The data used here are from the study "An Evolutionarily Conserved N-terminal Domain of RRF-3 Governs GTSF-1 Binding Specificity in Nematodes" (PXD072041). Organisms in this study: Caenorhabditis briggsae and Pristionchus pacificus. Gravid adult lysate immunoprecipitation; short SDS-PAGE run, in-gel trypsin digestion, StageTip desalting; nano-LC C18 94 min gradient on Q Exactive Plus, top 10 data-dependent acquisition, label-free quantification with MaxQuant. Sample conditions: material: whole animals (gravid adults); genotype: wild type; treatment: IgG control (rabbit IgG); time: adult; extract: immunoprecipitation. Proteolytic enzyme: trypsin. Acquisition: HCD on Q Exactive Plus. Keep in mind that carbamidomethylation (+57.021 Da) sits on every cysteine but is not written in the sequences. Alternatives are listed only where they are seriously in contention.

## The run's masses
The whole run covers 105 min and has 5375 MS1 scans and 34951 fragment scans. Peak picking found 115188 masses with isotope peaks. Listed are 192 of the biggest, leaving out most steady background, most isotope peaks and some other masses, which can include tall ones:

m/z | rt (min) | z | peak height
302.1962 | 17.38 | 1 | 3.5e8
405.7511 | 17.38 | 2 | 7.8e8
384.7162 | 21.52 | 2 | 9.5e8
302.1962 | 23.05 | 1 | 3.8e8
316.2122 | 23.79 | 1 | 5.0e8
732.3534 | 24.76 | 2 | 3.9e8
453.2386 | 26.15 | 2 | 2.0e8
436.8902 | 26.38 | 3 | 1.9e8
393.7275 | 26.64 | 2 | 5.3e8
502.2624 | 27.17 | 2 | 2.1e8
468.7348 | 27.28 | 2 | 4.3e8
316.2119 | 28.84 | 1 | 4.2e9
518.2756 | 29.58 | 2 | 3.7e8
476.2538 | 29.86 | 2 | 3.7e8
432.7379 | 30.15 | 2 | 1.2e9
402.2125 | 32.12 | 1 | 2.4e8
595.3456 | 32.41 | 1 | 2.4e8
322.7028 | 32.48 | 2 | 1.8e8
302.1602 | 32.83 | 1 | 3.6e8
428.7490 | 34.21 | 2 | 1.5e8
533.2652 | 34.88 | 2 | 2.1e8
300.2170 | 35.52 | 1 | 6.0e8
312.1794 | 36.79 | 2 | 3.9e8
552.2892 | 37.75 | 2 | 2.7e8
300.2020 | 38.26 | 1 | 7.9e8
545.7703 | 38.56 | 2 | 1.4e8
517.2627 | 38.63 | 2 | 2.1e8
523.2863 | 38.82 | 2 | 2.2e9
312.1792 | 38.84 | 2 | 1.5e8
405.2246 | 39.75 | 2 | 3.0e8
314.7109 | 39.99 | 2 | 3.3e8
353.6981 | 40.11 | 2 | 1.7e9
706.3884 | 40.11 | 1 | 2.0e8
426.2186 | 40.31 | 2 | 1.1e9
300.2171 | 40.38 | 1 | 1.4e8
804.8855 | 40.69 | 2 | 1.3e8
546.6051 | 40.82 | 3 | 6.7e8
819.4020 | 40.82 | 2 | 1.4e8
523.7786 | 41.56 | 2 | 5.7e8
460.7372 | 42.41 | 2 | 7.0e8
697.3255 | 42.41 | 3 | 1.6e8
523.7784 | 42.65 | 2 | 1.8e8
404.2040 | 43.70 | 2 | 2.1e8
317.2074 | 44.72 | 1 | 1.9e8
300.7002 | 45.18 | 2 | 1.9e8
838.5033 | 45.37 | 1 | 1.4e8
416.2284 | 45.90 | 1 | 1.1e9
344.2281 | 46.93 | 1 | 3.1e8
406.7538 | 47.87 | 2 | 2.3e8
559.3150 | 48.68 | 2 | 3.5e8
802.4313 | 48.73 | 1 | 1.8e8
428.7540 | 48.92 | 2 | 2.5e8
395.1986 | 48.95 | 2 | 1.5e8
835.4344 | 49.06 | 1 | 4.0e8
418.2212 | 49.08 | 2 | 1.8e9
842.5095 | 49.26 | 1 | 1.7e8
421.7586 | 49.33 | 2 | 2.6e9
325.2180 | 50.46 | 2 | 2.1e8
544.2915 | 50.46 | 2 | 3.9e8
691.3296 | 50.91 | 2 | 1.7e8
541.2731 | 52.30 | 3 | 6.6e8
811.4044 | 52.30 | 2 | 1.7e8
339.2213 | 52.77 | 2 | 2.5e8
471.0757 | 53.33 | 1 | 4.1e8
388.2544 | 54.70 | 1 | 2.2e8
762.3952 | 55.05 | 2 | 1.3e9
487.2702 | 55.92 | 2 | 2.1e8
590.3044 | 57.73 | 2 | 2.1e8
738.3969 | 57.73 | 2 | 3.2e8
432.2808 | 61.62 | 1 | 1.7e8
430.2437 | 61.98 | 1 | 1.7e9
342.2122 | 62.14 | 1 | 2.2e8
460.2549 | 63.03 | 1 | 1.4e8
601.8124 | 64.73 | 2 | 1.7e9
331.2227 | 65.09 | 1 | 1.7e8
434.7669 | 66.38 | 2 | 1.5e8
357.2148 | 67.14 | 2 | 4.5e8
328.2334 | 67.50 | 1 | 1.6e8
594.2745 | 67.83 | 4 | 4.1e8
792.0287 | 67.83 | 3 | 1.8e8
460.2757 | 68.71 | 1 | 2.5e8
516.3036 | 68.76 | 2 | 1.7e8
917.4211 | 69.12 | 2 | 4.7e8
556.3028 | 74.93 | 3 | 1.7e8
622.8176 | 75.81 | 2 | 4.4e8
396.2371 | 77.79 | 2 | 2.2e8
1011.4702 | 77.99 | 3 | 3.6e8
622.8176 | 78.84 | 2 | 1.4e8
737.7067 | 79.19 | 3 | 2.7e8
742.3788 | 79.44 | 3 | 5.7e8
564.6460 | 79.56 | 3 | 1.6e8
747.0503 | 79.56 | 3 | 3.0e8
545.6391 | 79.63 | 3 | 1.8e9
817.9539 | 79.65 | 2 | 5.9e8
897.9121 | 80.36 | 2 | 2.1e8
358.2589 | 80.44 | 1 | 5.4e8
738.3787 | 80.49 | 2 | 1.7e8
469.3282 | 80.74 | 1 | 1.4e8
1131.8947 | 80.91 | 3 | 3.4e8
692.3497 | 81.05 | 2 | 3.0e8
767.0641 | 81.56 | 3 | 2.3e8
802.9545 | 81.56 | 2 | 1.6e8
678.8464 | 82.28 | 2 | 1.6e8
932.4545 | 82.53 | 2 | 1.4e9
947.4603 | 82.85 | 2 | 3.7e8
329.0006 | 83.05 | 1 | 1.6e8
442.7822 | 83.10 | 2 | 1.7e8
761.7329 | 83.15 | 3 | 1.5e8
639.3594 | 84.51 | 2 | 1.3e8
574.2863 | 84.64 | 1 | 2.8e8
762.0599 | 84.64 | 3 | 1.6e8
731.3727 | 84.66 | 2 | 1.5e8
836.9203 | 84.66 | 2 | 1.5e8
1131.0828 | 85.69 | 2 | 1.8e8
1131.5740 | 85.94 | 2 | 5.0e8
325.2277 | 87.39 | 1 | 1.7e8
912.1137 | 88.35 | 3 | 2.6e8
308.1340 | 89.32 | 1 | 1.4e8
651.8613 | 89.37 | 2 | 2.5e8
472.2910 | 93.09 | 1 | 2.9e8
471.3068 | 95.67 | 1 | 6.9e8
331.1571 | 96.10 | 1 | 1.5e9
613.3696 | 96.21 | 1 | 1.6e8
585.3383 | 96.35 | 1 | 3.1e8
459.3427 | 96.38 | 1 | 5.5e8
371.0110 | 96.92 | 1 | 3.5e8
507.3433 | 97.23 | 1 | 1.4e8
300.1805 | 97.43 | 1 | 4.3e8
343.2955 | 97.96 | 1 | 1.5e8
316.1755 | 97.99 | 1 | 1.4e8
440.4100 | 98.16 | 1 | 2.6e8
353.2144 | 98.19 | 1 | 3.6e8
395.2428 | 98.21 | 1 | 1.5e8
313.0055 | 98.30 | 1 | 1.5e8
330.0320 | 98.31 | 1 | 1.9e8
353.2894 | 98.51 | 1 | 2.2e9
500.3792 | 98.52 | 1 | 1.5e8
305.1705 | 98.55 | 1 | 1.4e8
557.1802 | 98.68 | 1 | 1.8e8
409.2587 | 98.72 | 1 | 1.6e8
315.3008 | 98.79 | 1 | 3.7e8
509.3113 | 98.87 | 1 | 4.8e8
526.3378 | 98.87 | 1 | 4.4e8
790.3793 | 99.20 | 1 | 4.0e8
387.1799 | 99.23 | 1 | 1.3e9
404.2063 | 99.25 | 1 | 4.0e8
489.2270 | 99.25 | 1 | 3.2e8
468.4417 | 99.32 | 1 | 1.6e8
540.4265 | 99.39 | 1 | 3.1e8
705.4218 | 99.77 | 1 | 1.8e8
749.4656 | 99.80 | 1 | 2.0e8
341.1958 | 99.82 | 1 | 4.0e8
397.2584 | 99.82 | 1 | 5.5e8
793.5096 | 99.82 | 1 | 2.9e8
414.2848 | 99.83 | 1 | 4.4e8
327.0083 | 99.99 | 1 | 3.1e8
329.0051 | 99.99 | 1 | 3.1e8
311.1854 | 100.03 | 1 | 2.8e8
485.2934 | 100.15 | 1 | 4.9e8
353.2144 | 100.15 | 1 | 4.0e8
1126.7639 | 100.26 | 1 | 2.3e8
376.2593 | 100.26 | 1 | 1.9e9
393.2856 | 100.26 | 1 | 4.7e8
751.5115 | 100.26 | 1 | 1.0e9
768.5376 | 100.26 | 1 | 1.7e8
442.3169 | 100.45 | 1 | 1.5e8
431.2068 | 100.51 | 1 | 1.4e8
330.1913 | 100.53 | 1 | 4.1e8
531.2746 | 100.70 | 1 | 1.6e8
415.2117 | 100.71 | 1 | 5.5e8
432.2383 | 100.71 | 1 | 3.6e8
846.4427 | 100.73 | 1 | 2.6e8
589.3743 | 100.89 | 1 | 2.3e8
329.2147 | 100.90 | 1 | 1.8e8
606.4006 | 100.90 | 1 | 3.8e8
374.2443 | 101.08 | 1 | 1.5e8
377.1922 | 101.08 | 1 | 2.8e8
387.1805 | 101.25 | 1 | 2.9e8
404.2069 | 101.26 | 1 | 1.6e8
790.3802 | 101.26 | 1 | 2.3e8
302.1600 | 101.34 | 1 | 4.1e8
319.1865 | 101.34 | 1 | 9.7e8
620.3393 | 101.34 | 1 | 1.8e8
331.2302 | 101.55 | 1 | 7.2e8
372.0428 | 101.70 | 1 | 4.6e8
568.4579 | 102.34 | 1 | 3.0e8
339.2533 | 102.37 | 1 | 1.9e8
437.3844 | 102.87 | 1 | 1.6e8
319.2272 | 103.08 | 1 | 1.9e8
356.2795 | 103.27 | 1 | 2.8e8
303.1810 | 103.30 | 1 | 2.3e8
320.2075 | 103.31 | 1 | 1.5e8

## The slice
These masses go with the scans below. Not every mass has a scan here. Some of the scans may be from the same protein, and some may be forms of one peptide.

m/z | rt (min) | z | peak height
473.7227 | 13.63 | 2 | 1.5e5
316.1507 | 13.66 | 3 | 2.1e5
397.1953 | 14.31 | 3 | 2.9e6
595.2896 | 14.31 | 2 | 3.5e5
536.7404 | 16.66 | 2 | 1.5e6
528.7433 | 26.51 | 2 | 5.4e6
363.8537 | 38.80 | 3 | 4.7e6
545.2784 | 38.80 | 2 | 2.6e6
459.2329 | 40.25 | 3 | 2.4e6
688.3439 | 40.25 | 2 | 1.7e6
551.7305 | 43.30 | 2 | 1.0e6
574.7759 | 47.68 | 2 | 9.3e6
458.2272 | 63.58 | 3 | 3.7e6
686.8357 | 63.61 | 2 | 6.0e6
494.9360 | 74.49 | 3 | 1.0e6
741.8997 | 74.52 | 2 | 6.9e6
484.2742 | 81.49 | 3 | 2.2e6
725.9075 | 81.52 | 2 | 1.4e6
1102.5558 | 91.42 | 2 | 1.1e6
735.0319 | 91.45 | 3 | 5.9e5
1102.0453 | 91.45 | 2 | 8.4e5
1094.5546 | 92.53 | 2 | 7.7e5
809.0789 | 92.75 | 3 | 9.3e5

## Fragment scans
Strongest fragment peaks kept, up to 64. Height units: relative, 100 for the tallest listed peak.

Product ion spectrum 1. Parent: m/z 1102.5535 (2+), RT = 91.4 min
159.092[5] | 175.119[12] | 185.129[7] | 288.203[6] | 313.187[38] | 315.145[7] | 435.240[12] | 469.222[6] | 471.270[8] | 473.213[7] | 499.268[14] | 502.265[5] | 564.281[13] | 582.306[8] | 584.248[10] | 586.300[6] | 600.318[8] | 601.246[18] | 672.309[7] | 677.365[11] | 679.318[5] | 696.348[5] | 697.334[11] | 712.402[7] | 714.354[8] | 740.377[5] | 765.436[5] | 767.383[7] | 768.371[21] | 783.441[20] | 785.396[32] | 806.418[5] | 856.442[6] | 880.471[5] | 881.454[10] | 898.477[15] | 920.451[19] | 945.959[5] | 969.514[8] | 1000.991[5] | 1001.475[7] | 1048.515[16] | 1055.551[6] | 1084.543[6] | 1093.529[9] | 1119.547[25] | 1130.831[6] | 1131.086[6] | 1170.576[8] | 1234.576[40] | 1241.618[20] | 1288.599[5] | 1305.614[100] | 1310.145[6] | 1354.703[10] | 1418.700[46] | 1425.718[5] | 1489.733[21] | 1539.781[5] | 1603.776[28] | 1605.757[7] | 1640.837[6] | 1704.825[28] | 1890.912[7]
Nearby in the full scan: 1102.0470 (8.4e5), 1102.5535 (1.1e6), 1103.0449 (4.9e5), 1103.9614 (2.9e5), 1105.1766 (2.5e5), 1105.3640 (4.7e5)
Putative IDs:
* IAQWTNAIADAQNELEM[Oxidation]LR selected as M+1: 90%
Peak identities: imm W (159.092); y1 (175.119); b2 (185.129); y2 (288.203); b3 (313.187); QW internal (315.145); y3 (435.240); a4 (471.270); WTNA internal (473.213); b4 (499.268); y4 (564.281); b5-H2O (582.306); b5 (600.318); y5 (677.365); b6-H2O (696.348); b6-NH3 (697.334); b6 (714.354); b7-H2O (767.383); b7-NH3 (768.371); b7 (785.396); b8-H2O (880.471); b8-NH3 (881.454); b8 (898.477); y7 (920.451); y16^2+ (945.959); b9 (969.514); y17-NH3^2+ (1001.475); y8 (1048.515); y9-CH4SO (1055.551); b10 (1084.543); prec-NH3^2+ (1093.529); y9 (1119.547); y10-CH4SO (1170.576); y10 (1234.576); y11-CH4SO (1241.618); y11 (1305.614); y12-CH4SO (1354.703); y12 (1418.700); y13 (1489.733); y14-CH4SO (1539.781); y14 (1603.776); y15 (1704.825); y16 (1890.912)

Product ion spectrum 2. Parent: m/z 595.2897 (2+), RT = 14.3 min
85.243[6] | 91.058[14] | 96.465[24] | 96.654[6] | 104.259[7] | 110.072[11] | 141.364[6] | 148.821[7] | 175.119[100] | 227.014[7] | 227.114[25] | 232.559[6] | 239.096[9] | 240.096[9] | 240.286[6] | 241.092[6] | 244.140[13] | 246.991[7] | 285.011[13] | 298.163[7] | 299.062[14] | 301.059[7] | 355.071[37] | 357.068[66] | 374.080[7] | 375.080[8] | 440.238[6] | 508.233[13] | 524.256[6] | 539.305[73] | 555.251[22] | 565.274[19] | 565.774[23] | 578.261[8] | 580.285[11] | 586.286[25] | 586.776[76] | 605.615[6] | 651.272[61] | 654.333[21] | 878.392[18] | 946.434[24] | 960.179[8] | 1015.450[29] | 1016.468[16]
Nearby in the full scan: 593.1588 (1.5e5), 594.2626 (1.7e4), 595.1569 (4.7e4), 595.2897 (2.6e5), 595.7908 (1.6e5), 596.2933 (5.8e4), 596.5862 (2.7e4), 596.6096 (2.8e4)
Putative IDs:
* SRYEDVQHR: 99%
Peak identities: imm H (110.072); y1 (175.119); b2-NH3 (227.114); b2 (244.140); y3 (440.238); b8^2+ (508.233); y4 (539.305); prec-H2O^2+ (586.286); prec-NH3^2+ (586.776); b5 (651.272); y5 (654.333); b7 (878.392); y7 (946.434); b8 (1015.450)

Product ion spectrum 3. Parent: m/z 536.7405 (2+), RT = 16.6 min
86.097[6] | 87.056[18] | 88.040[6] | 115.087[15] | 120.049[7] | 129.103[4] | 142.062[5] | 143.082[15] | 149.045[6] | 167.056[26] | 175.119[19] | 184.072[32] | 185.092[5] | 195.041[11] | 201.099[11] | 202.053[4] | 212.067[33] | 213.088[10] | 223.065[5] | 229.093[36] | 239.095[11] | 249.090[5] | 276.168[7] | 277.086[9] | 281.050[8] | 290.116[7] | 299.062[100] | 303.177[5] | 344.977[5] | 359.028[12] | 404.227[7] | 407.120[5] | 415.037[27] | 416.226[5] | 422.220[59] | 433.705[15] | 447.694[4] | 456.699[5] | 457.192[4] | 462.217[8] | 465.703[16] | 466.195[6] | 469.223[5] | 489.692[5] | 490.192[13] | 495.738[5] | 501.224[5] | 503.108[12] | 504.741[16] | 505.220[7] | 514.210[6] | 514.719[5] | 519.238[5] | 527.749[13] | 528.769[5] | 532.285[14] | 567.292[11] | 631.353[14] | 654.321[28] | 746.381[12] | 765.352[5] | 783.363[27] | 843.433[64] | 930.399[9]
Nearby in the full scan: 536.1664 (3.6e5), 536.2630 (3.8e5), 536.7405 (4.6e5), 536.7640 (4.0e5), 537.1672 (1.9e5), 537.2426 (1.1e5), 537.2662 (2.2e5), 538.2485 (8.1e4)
Putative IDs:
* AAM[Oxidation]ESTYQR: 99%
Peak identities: a2 (115.087); b2 (143.082); y1 (175.119); b3 (290.116); y2 (303.177); y7-CH4SO^2+ (433.705); y7-H2O^2+ (456.699); y7-NH3^2+ (457.192); y7^2+ (465.703); y8-CH4SO^2+ (469.223); y8^2+ (501.224); prec-CH4SO^2+ (504.741); y4 (567.292); y5 (654.321); y6-H2O (765.352); y6 (783.363); y7 (930.399)

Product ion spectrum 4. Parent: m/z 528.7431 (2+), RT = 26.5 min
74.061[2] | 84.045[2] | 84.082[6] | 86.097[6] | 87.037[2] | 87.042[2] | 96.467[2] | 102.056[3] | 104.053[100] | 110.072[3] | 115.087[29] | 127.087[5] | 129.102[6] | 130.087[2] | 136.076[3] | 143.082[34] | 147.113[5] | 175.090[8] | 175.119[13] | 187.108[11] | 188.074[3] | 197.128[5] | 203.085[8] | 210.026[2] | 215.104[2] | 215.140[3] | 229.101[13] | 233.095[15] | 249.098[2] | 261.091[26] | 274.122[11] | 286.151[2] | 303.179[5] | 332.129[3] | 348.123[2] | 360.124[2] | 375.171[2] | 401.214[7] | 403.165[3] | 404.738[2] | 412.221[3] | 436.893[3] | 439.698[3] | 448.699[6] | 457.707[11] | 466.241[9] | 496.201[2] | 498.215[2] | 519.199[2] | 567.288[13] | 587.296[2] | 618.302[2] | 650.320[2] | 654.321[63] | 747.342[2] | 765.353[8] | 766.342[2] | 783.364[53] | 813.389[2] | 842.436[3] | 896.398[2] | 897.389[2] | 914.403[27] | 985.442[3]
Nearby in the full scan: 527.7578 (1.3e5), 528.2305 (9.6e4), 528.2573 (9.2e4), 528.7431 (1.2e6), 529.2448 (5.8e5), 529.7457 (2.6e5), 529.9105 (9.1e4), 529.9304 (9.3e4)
Compared with scan 3, this peptide measures about 15.99 Da lighter. The peaks in common include that scan's b2, y1, y2, y4, y5 and y6. Shifted by that mass, divided by the ion's charge: scan 3's b3 to 274.122, y7 to 914.403, y7^2+ to 457.707.
Putative IDs:
* AAMESTYQR: 99%
Peak identities: imm T (74.061); imm E-H2O (84.045); imm E (102.056); imm M (104.053); a2 (115.087); imm Y (136.076); b2 (143.082); AM-CO internal (175.090); y1 (175.119); AM internal (203.085); ME-CO internal (233.095); ME internal (261.091); b3 (274.122); y2-NH3 (286.151); y2 (303.179); AME internal (332.129); MES internal (348.123); a4 (375.171); b4 (403.165); y7-H2O^2+ (448.699); y7^2+ (457.707); y3 (466.241); y4 (567.288); y5 (654.321); y6-H2O (765.353); y6-NH3 (766.342); y6 (783.364); y7-H2O (896.398); y7 (914.403); y8 (985.442)

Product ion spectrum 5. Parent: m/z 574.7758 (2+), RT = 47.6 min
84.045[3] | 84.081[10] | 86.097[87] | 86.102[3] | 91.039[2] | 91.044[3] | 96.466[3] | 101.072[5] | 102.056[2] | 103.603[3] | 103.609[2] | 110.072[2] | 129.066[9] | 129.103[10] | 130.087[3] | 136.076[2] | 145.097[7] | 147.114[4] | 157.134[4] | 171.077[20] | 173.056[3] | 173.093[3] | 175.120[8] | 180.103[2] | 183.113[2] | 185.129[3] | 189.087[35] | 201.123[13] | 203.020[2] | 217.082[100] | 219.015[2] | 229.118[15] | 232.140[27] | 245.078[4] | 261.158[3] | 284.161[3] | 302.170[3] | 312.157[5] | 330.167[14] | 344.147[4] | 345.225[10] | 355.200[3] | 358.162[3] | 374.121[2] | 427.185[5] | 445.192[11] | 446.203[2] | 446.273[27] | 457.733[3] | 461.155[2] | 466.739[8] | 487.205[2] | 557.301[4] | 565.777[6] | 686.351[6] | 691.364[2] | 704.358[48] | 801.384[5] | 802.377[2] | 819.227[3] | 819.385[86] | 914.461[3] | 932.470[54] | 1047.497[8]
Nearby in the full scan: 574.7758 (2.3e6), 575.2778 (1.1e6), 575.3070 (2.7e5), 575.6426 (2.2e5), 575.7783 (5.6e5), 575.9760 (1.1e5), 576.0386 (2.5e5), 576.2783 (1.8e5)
Putative IDs:
* TDLDEETIGR: 99%
Peak identities: imm E-H2O (84.045); imm L/I (86.097); imm E (102.056); y1 (175.120); a2 (189.087); DL-CO internal (201.123); b2 (217.082); DL internal (229.118); y2 (232.140); DE internal (245.078); a3 (302.170); b3-H2O (312.157); b3 (330.167); DLD internal (344.147); y3 (345.225); LDE internal (358.162); DEE internal (374.121); b4-H2O (427.185); b4 (445.192); y4 (446.273); y8-H2O^2+ (457.733); y8^2+ (466.739); LDEE internal (487.205); y5-H2O (557.301); y6-H2O (686.351); y6 (704.358); y7 (819.385); y8-H2O (914.461); y8 (932.470); y9 (1047.497)

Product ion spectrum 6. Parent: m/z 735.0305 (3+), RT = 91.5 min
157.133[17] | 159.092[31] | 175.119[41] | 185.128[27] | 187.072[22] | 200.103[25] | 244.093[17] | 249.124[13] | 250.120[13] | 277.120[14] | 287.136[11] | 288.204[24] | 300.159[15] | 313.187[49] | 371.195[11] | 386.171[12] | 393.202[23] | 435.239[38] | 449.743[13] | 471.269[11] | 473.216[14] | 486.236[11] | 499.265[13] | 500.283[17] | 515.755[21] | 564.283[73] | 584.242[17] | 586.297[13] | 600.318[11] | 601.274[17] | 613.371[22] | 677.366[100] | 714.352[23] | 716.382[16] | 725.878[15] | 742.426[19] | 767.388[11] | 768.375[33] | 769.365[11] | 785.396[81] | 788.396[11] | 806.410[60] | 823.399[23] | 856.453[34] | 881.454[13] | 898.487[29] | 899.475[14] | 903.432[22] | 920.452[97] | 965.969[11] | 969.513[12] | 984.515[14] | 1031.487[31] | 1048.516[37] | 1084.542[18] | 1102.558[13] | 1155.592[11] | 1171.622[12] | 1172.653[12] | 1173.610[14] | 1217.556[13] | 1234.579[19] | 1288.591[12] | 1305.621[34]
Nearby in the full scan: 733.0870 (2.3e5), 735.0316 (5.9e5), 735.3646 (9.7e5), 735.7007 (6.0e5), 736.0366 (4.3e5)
Putative IDs:
* IAQWTNAIADAQNELEM[Oxidation]LR: 99%
Peak identities: a2 (157.133); imm W (159.092); y1 (175.119); b2 (185.128); AD internal (187.072); AQ internal (200.103); NE internal (244.093); TNA internal (287.136); y2 (288.204); IAD internal (300.159); b3 (313.187); AIAD internal (371.195); ADAQ internal (386.171); y3 (435.239); a4 (471.269); WTNA internal (473.216); b4 (499.265); y4-CH4SO (500.283); y8-H2O^2+ (515.755); y4 (564.283); b5 (600.318); y5-CH4SO (613.371); y5 (677.366); b6 (714.352); b7-H2O (767.388); b7-NH3 (768.375); b7 (785.396); y6-H2O (788.396); y6 (806.410); y7-CH4SO (856.453); b8-NH3 (881.454); b8 (898.487); y7-NH3 (903.432); y7 (920.452); b9 (969.513); y8-CH4SO (984.515); y8-NH3 (1031.487); y8 (1048.516); b10 (1084.542); b11 (1155.592); y10-NH3 (1217.556); y10 (1234.579); y11-NH3 (1288.591); y11 (1305.621)

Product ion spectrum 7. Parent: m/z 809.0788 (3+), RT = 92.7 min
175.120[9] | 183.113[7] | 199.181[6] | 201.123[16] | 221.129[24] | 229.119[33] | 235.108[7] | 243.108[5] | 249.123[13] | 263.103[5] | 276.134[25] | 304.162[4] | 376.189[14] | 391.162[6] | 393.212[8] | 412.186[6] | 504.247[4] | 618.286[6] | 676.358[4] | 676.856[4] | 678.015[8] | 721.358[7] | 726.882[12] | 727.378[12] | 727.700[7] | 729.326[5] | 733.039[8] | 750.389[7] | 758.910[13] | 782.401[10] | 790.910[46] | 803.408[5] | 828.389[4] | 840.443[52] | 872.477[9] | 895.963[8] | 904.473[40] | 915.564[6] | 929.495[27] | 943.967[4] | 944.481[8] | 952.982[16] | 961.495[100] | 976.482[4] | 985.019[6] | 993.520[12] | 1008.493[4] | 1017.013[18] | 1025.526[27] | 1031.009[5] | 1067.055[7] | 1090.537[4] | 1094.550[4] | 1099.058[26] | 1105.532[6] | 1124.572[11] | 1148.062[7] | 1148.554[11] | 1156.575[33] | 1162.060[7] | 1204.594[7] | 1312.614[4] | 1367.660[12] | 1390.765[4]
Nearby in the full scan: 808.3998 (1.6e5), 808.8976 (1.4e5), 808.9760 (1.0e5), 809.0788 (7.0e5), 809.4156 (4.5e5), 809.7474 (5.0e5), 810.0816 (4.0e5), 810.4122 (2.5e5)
Putative IDs:
* IDFQNQVQTLM[Oxidation]EELEFLRR: 99%
Peak identities: y1 (175.120); a2 (201.123); b2 (229.119); DF-CO internal (235.108); QN internal (243.108); DF internal (263.103); FQ internal (276.134); b3 (376.189); DFQ internal (391.162); b4 (504.247); b5 (618.286); y10^2+ (676.358); y10^2+ 13C (676.856); y11^2+ (726.882); y11^2+ 13C (727.378); b6-NH3 (729.326); y17^3+ (733.039); y12-CH4SO^2+ (758.910); y12-NH3^2+ (782.401); y12^2+ (790.910); prec-NH3^3+ (803.408); b7-NH3 (828.389); y13^2+ (840.443); y14-CH4SO^2+ (872.477); y14-NH3^2+ (895.963); y14^2+ (904.473); y15-CH4SO^2+ (929.495); y15-NH3^2+ (952.982); y15^2+ (961.495); y16-CH4SO^2+ (993.520); y16-NH3^2+ (1017.013); y16^2+ (1025.526); y17-CH4SO^2+ (1067.055); y17-NH3^2+ (1090.537); y17^2+ (1099.058); y18-CH4SO^2+ (1124.572); y18-NH3^2+ (1148.062); y18-NH3^2+ 13C (1148.554); y18^2+ (1156.575)

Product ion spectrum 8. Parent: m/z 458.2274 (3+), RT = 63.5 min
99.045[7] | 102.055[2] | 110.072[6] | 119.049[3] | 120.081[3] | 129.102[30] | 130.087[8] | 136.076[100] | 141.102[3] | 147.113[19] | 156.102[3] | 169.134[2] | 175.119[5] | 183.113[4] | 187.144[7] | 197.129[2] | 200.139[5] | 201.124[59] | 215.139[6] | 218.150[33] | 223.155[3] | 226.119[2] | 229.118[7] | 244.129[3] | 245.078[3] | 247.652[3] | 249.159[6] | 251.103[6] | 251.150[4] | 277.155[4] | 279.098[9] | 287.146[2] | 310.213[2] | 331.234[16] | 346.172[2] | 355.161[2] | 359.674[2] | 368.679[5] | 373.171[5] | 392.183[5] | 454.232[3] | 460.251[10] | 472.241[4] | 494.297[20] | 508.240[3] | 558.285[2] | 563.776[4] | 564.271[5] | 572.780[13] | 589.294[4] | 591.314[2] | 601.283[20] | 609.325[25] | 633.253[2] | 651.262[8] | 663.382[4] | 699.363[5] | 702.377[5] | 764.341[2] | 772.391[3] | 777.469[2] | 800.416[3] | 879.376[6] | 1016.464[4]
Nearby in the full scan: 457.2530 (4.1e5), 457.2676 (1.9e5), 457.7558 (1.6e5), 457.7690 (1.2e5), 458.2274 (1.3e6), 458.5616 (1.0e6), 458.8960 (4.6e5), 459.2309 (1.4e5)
Putative IDs:
* DIKDEYDYIAK: 99%
Peak identities: imm E (102.055); y1-H2O (129.102); y1-NH3 (130.087); imm Y (136.076); y1 (147.113); y2-H2O (200.139); a2 (201.124); y2 (218.150); b2 (229.118); KD internal (244.129); DE internal (245.078); y4^2+ (247.652); YI-CO internal (249.159); YD-CO internal (251.103); YI internal (277.155); YD internal (279.098); y3 (331.234); KDE-H2O internal (355.161); KDE internal (373.171); DYI internal (392.183); b4-H2O (454.232); b4 (472.241); y4 (494.297); y9-H2O^2+ (563.776); y9-NH3^2+ (564.271); y9^2+ (572.780); y5-H2O (591.314); b5 (601.283); y5 (609.325); b6 (764.341); y6 (772.391); b7 (879.376); y8 (1016.464)

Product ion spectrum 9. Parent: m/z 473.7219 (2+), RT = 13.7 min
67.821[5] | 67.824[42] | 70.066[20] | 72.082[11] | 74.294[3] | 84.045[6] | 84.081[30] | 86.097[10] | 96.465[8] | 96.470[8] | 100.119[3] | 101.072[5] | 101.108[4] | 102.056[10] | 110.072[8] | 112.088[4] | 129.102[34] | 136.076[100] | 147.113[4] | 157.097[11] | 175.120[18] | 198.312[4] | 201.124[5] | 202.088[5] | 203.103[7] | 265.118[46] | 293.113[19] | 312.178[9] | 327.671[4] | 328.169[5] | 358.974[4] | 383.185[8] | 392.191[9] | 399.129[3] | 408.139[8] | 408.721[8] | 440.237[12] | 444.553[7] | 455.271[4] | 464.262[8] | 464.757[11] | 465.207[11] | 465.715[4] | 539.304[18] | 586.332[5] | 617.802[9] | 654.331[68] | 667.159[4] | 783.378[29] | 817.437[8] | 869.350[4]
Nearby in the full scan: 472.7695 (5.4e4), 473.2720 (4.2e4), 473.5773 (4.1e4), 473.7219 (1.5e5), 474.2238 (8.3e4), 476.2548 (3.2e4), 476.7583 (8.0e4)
Compared with scan 2, this peptide measures about 243.14 Da lighter. The peaks in common include scan 2's y1, y3, y4 and y5. Moved by the same mass: that scan's b5 to 408.139 (b3 here).
Putative IDs:
* YEDVQHR: 99%
Peak identities: imm V (72.082); imm E-H2O (84.045); imm Q (101.072); imm E (102.056); imm H (110.072); imm R-NH3 (112.088); imm Y (136.076); y1 (175.120); a2 (265.118); b2 (293.113); y2 (312.178); y5^2+ (327.671); y6-H2O^2+ (383.185); y6^2+ (392.191); b3 (408.139); y3 (440.237); prec-NH3^2+ (465.207); y4 (539.304); y5 (654.331); y6 (783.378)

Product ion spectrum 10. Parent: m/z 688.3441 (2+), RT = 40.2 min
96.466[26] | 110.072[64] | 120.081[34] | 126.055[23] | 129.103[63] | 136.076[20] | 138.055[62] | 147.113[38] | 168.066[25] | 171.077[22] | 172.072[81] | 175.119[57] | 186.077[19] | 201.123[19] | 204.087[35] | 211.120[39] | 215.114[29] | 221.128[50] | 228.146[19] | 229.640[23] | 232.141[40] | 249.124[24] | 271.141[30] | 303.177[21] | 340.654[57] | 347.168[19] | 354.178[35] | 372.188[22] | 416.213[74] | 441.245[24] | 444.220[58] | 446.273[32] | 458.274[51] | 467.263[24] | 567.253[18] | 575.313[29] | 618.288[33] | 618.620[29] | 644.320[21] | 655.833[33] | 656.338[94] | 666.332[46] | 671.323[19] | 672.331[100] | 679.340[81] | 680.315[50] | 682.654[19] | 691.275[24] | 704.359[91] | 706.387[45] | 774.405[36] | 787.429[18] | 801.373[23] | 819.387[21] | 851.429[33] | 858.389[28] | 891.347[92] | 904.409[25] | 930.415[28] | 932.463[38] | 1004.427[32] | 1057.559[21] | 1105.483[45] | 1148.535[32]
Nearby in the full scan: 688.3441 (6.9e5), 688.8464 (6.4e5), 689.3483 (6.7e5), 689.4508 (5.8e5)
Compared with scan 5, the neutral mass is about 227.14 Da heavier. Shared peaks include that scan's y1, y2, y4, y6, y7 and y8. Shifted by that mass: that scan's b2 to 444.220 (b4 here), b4 to 672.331 (b6 here).
Putative IDs:
* ARTDLDEETIGR: 99%
Peak identities: y1 (175.119); b2-NH3 (211.120); y2-NH3 (215.114); b2 (228.146); y2 (232.141); b4 (444.220); y4 (446.273); y5 (575.313); y11-NH3^2+ (644.320); b6 (672.331); prec-H2O^2+ (679.340); y6 (704.359); b7 (801.373); y7 (819.387); b8 (930.415); y8 (932.463); y10 (1148.535)

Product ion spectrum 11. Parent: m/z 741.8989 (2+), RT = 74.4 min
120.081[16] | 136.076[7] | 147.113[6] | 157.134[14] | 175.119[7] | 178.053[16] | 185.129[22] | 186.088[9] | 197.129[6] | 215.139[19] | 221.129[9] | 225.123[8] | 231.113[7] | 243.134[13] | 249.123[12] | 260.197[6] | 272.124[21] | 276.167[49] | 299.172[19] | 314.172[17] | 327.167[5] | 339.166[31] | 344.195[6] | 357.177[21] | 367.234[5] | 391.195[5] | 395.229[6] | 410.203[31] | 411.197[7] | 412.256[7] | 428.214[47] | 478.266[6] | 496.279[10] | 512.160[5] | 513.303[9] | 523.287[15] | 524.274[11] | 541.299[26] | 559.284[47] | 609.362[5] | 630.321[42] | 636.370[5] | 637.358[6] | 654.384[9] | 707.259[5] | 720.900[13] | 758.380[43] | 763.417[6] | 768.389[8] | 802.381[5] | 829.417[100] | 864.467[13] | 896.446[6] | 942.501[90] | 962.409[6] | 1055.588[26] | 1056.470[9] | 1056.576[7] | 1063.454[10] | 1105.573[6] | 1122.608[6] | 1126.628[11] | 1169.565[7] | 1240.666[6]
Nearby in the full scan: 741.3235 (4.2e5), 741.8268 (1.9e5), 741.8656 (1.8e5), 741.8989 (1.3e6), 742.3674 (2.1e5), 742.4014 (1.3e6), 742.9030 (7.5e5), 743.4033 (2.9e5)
Putative IDs:
* ELNALLAQAPADTR: 99%
Peak identities: AL-CO internal (157.134); y1 (175.119); AL internal (185.129); NA internal (186.088); a2 (215.139); b2-H2O (225.123); b2 (243.134); y2 (276.167); LNA internal (299.172); b3-H2O (339.166); b3 (357.177); y3 (391.195); b4-H2O (410.203); LNAL internal (412.256); b4 (428.214); a5 (513.303); b5-H2O (523.287); b5-NH3 (524.274); b5 (541.299); y5 (559.284); y6 (630.321); b6-H2O (636.370); b6-NH3 (637.358); b6 (654.384); y7 (758.380); y8 (829.417); y9 (942.501); y10 (1055.588); y11 (1126.628); y12 (1240.666)

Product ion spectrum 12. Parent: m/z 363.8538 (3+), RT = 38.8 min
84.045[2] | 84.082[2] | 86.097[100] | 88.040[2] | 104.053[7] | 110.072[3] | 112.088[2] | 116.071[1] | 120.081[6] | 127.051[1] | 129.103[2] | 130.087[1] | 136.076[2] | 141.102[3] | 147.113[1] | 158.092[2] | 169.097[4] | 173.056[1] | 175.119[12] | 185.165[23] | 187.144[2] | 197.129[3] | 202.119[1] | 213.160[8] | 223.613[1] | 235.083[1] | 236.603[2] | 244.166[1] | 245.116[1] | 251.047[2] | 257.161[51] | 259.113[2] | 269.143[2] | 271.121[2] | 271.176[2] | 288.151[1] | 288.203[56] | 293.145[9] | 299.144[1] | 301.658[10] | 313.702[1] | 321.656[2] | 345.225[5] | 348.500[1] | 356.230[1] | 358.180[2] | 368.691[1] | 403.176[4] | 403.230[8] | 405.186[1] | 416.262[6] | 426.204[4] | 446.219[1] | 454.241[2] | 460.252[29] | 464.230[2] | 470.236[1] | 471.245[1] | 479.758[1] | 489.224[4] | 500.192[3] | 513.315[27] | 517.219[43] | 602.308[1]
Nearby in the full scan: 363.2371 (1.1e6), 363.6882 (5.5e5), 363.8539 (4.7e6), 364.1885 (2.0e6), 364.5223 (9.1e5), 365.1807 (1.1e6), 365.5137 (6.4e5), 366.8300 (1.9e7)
Putative IDs:
* MRDNIGDLR: 99%
Peak identities: imm L/I (86.097); imm D (88.040); imm M (104.053); imm R-NH3 (112.088); y1-NH3 (158.092); GD internal (173.056); y1 (175.119); y3^2+ (202.119); b4^2+ (259.113); b2-NH3 (271.121); y2-NH3 (271.176); b2 (288.151); y2 (288.203); prec-NH3^3+ (358.180); b3 (403.176); y3 (403.230); y4 (460.252); y8-NH3^2+ (471.245); y8^2+ (479.758); a4 (489.224); b4-NH3 (500.192); b4 (517.219)

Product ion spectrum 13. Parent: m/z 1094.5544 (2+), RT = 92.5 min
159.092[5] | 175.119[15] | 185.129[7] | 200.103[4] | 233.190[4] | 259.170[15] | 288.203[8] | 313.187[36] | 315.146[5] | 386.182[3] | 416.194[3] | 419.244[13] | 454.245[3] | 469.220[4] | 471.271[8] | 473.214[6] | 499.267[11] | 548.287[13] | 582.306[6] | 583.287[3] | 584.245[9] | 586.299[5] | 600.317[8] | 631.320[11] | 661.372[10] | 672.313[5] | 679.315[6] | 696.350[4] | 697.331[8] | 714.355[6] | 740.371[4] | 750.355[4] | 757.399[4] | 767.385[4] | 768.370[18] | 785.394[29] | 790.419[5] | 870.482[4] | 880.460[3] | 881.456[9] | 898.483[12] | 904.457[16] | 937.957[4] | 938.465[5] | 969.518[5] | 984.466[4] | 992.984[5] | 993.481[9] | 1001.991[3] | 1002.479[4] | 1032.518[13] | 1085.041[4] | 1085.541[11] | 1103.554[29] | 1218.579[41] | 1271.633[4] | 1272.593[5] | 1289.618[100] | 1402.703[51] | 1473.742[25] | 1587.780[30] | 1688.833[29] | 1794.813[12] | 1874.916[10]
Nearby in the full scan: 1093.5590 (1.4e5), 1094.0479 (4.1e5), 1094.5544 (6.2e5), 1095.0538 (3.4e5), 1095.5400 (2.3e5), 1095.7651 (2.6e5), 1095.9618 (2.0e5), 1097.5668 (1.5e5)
Putative IDs:
* IAQWTNAIADAQNELEMLR selected as M+1: 99%
Peak identities: imm W (159.092); y1 (175.119); b2 (185.129); AQ internal (200.103); y2 (288.203); b3 (313.187); QW internal (315.146); AQW internal (386.182); QWT internal (416.194); y3 (419.244); a4 (471.271); WTNA internal (473.214); b4 (499.267); y4 (548.287); b5-H2O (582.306); b5-NH3 (583.287); b5 (600.317); y5 (661.372); b6-H2O (696.350); b6-NH3 (697.331); b6 (714.355); a7 (757.399); b7-H2O (767.385); b7-NH3 (768.370); b7 (785.394); y6 (790.419); a8 (870.482); b8-NH3 (881.456); b8 (898.483); y7 (904.457); y16^2+ (937.957); y16^2+ 13C (938.465); b9 (969.518); y17-H2O^2+ (992.984); y17-NH3^2+ (993.481); y17^2+ (1001.991); y8 (1032.518); prec-H2O^2+ (1085.041); prec-NH3^2+ (1085.541); y9 (1103.554); y10 (1218.579); y11-NH3 (1272.593); y11 (1289.618); y12 (1402.703); y13 (1473.742); y14 (1587.780); y15 (1688.833); y16 (1874.916)

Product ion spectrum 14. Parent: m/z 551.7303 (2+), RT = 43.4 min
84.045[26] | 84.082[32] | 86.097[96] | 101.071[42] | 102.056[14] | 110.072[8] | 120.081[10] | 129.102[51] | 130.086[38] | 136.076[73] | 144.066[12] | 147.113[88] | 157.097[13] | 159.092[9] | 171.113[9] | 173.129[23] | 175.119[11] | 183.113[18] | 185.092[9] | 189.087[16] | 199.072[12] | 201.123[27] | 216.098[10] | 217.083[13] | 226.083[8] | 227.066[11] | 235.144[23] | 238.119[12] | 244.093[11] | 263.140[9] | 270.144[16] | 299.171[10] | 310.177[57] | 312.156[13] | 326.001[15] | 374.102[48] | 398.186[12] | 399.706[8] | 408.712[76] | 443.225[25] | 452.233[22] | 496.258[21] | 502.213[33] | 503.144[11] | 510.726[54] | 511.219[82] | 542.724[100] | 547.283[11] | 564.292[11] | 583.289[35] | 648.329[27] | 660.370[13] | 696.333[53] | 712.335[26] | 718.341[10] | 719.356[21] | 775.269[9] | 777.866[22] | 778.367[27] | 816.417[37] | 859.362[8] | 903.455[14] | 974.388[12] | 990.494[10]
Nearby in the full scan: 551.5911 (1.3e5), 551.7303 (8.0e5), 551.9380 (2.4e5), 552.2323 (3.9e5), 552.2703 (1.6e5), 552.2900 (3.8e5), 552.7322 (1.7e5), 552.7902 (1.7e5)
Putative IDs:
* QDM[Oxidation]ESWYK: 99%
Peak identities: imm E-H2O (84.045); imm K-NH3 (84.082); a1 (101.071); imm E (102.056); y1-H2O (129.102); y1-NH3 (130.086); imm Y (136.076); y1 (147.113); imm W (159.092); a2 (216.098); b2-H2O (226.083); b2-NH3 (227.066); b2 (244.093); y2 (310.177); b3-NH3 (374.102); y3 (496.258); b4-NH3 (503.144); prec-H2O^2+ (542.724); y4 (583.289); y5 (712.335); b6-H2O (775.269); y6 (859.362); y7 (974.388)

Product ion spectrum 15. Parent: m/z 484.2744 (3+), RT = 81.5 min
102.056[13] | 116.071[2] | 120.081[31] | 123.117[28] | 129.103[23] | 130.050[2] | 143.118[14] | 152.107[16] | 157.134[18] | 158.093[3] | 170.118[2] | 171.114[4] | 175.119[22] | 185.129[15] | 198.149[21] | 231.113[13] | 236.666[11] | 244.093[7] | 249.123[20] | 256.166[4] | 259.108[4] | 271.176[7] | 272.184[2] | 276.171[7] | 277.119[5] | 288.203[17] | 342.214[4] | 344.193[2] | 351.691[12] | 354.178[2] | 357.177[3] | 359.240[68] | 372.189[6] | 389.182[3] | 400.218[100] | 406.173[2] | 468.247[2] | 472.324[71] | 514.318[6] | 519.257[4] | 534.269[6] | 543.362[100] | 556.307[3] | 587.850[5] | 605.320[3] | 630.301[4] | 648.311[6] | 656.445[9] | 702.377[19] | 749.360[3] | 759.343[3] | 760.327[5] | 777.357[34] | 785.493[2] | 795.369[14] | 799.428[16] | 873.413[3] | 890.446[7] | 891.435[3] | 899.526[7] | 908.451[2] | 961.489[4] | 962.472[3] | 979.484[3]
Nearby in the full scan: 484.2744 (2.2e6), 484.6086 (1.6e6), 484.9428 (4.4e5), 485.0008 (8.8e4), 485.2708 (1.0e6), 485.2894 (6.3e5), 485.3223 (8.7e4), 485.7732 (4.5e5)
Putative IDs:
* EFFKNELALAIR: 99%
Peak identities: a1 (102.056); imm F (120.081); LA-CO internal (157.134); y1-NH3 (158.093); y1 (175.119); LA internal (185.129); y4^2+ (236.666); NE internal (244.093); a2 (249.123); ALA internal (256.166); b2-H2O (259.108); y2-NH3 (271.176); y5^2+ (272.184); FK internal (276.171); b2 (277.119); y2 (288.203); y3-NH3 (342.214); KNE-H2O internal (354.178); NEL internal (357.177); y3 (359.240); KNE internal (372.189); b6-H2O^2+ (389.182); b3-H2O (406.173); y4 (472.324); y9^2+ (514.318); FKNE internal (519.257); b4-H2O (534.269); y5 (543.362); y10^2+ (587.850); b5-H2O (648.311); y6 (656.445); b6-H2O (777.357); y7 (785.493); b6 (795.369); b7-H2O (890.446); y8 (899.526); b7 (908.451); b8 (979.484)

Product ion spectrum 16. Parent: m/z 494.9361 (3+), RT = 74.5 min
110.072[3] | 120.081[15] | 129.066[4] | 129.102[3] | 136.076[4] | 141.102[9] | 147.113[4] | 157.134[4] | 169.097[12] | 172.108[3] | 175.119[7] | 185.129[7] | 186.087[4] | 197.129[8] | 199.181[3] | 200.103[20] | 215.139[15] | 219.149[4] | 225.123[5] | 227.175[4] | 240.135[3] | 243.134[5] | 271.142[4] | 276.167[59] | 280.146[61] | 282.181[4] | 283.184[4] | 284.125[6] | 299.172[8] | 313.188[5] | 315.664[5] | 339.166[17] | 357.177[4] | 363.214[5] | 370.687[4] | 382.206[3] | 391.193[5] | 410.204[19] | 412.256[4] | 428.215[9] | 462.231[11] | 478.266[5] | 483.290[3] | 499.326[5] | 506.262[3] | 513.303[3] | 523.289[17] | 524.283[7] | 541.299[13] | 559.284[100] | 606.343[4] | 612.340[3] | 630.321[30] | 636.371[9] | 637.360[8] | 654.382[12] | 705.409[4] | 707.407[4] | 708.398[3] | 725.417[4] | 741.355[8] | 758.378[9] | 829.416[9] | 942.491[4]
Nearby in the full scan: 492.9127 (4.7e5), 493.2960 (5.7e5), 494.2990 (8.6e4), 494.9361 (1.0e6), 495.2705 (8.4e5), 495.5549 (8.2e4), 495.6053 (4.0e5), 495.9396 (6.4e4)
The same neutral mass as scan 11, in a different charge state and at about the same time. Shared peaks include scan 11's b6, y1, y2, y3, y5, y6, y7 and y8.
Putative IDs:
* ELNALLAQAPADTR: 99%
Peak identities: AP-CO internal (141.102); AL-CO internal (157.134); AP internal (169.097); AQ-CO internal (172.108); y1 (175.119); AL internal (185.129); NA internal (186.087); LL-CO internal (199.181); AQ internal (200.103); a2 (215.139); b2-H2O (225.123); LL internal (227.175); APA internal (240.135); b2 (243.134); y5-H2O^2+ (271.142); y2 (276.167); y5^2+ (280.146); PAD internal (284.125); LNA internal (299.172); LAQ internal (313.188); y6^2+ (315.664); b3-H2O (339.166); b3 (357.177); y7-H2O^2+ (370.687); y3 (391.193); b4-H2O (410.204); LNAL internal (412.256); b4 (428.215); y4 (462.231); a5 (513.303); b5-H2O (523.289); b5 (541.299); y5 (559.284); y6 (630.321); b6-H2O (636.371); b6-NH3 (637.360); b6 (654.382); b7-H2O (707.407); b7-NH3 (708.398); b7 (725.417); y7-NH3 (741.355); y7 (758.378); y8 (829.416)

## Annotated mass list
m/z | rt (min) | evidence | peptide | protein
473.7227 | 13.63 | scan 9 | YEDVQHR | Uncharacterized protein (A0A8R1ZCF7)
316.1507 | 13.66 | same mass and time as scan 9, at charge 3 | YEDVQHR | Uncharacterized protein (A0A8R1ZCF7)
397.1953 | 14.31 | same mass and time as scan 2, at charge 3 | SRYEDVQHR | Uncharacterized protein (A0A8R1ZCF7)
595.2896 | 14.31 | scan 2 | SRYEDVQHR | Uncharacterized protein (A0A8R1ZCF7)
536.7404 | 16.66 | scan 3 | AAM[Oxidation]ESTYQR | Uncharacterized protein (A0A8R1ZCF7)
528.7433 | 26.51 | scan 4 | AAMESTYQR | Uncharacterized protein (A0A8R1ZCF7)
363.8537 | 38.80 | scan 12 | MRDNIGDLR | Uncharacterized protein (A0A8R1ZCF7)
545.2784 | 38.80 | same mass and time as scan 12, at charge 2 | MRDNIGDLR | Uncharacterized protein (A0A8R1ZCF7)
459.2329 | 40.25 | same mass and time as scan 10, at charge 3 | ARTDLDEETIGR | Uncharacterized protein (A0A8R1ZCF7)
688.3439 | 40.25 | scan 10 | ARTDLDEETIGR | Uncharacterized protein (A0A8R1ZCF7)
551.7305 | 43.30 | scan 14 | QDM[Oxidation]ESWYK | Uncharacterized protein (A0A8R1ZCF7)
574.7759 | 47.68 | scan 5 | TDLDEETIGR | Uncharacterized protein (A0A8R1ZCF7)
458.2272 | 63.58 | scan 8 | DIKDEYDYIAK | Uncharacterized protein (A0A8R1ZCF7)
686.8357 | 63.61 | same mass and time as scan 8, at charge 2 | DIKDEYDYIAK | Uncharacterized protein (A0A8R1ZCF7)
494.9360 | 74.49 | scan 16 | ELNALLAQAPADTR | Uncharacterized protein (A0A8R1ZCF7)
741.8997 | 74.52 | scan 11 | ELNALLAQAPADTR | Uncharacterized protein (A0A8R1ZCF7)
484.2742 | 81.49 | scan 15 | EFFKNELALAIR | Uncharacterized protein (A0A8R1ZCF7)
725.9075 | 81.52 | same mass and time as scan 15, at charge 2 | EFFKNELALAIR | Uncharacterized protein (A0A8R1ZCF7)
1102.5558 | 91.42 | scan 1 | IAQWTNAIADAQNELEM[Oxidation]LR selected as M+1 | Uncharacterized protein (A0A8R1ZCF7)
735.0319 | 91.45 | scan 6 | IAQWTNAIADAQNELEM[Oxidation]LR | Uncharacterized protein (A0A8R1ZCF7)
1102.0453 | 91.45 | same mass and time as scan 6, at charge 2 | IAQWTNAIADAQNELEM[Oxidation]LR | Uncharacterized protein (A0A8R1ZCF7)
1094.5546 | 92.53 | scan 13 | IAQWTNAIADAQNELEMLR selected as M+1 | Uncharacterized protein (A0A8R1ZCF7)
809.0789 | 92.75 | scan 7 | IDFQNQVQTLM[Oxidation]EELEFLRR | Uncharacterized protein (A0A8R1ZCF7)

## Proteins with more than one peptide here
- Scans 1, 2, 3, 4, 5, 6, 7, 8, 9, 10, 11, 12, 13, 14, 15 and 16: 12 peptides of Uncharacterized protein (WBGene00305167, A0A8R1ZCF7, Pristionchus pacificus). These scans cover residues 168-176, 184-202, 229-259, 267-303, 307-314, 327-335 and 341-349 of its 589 residues.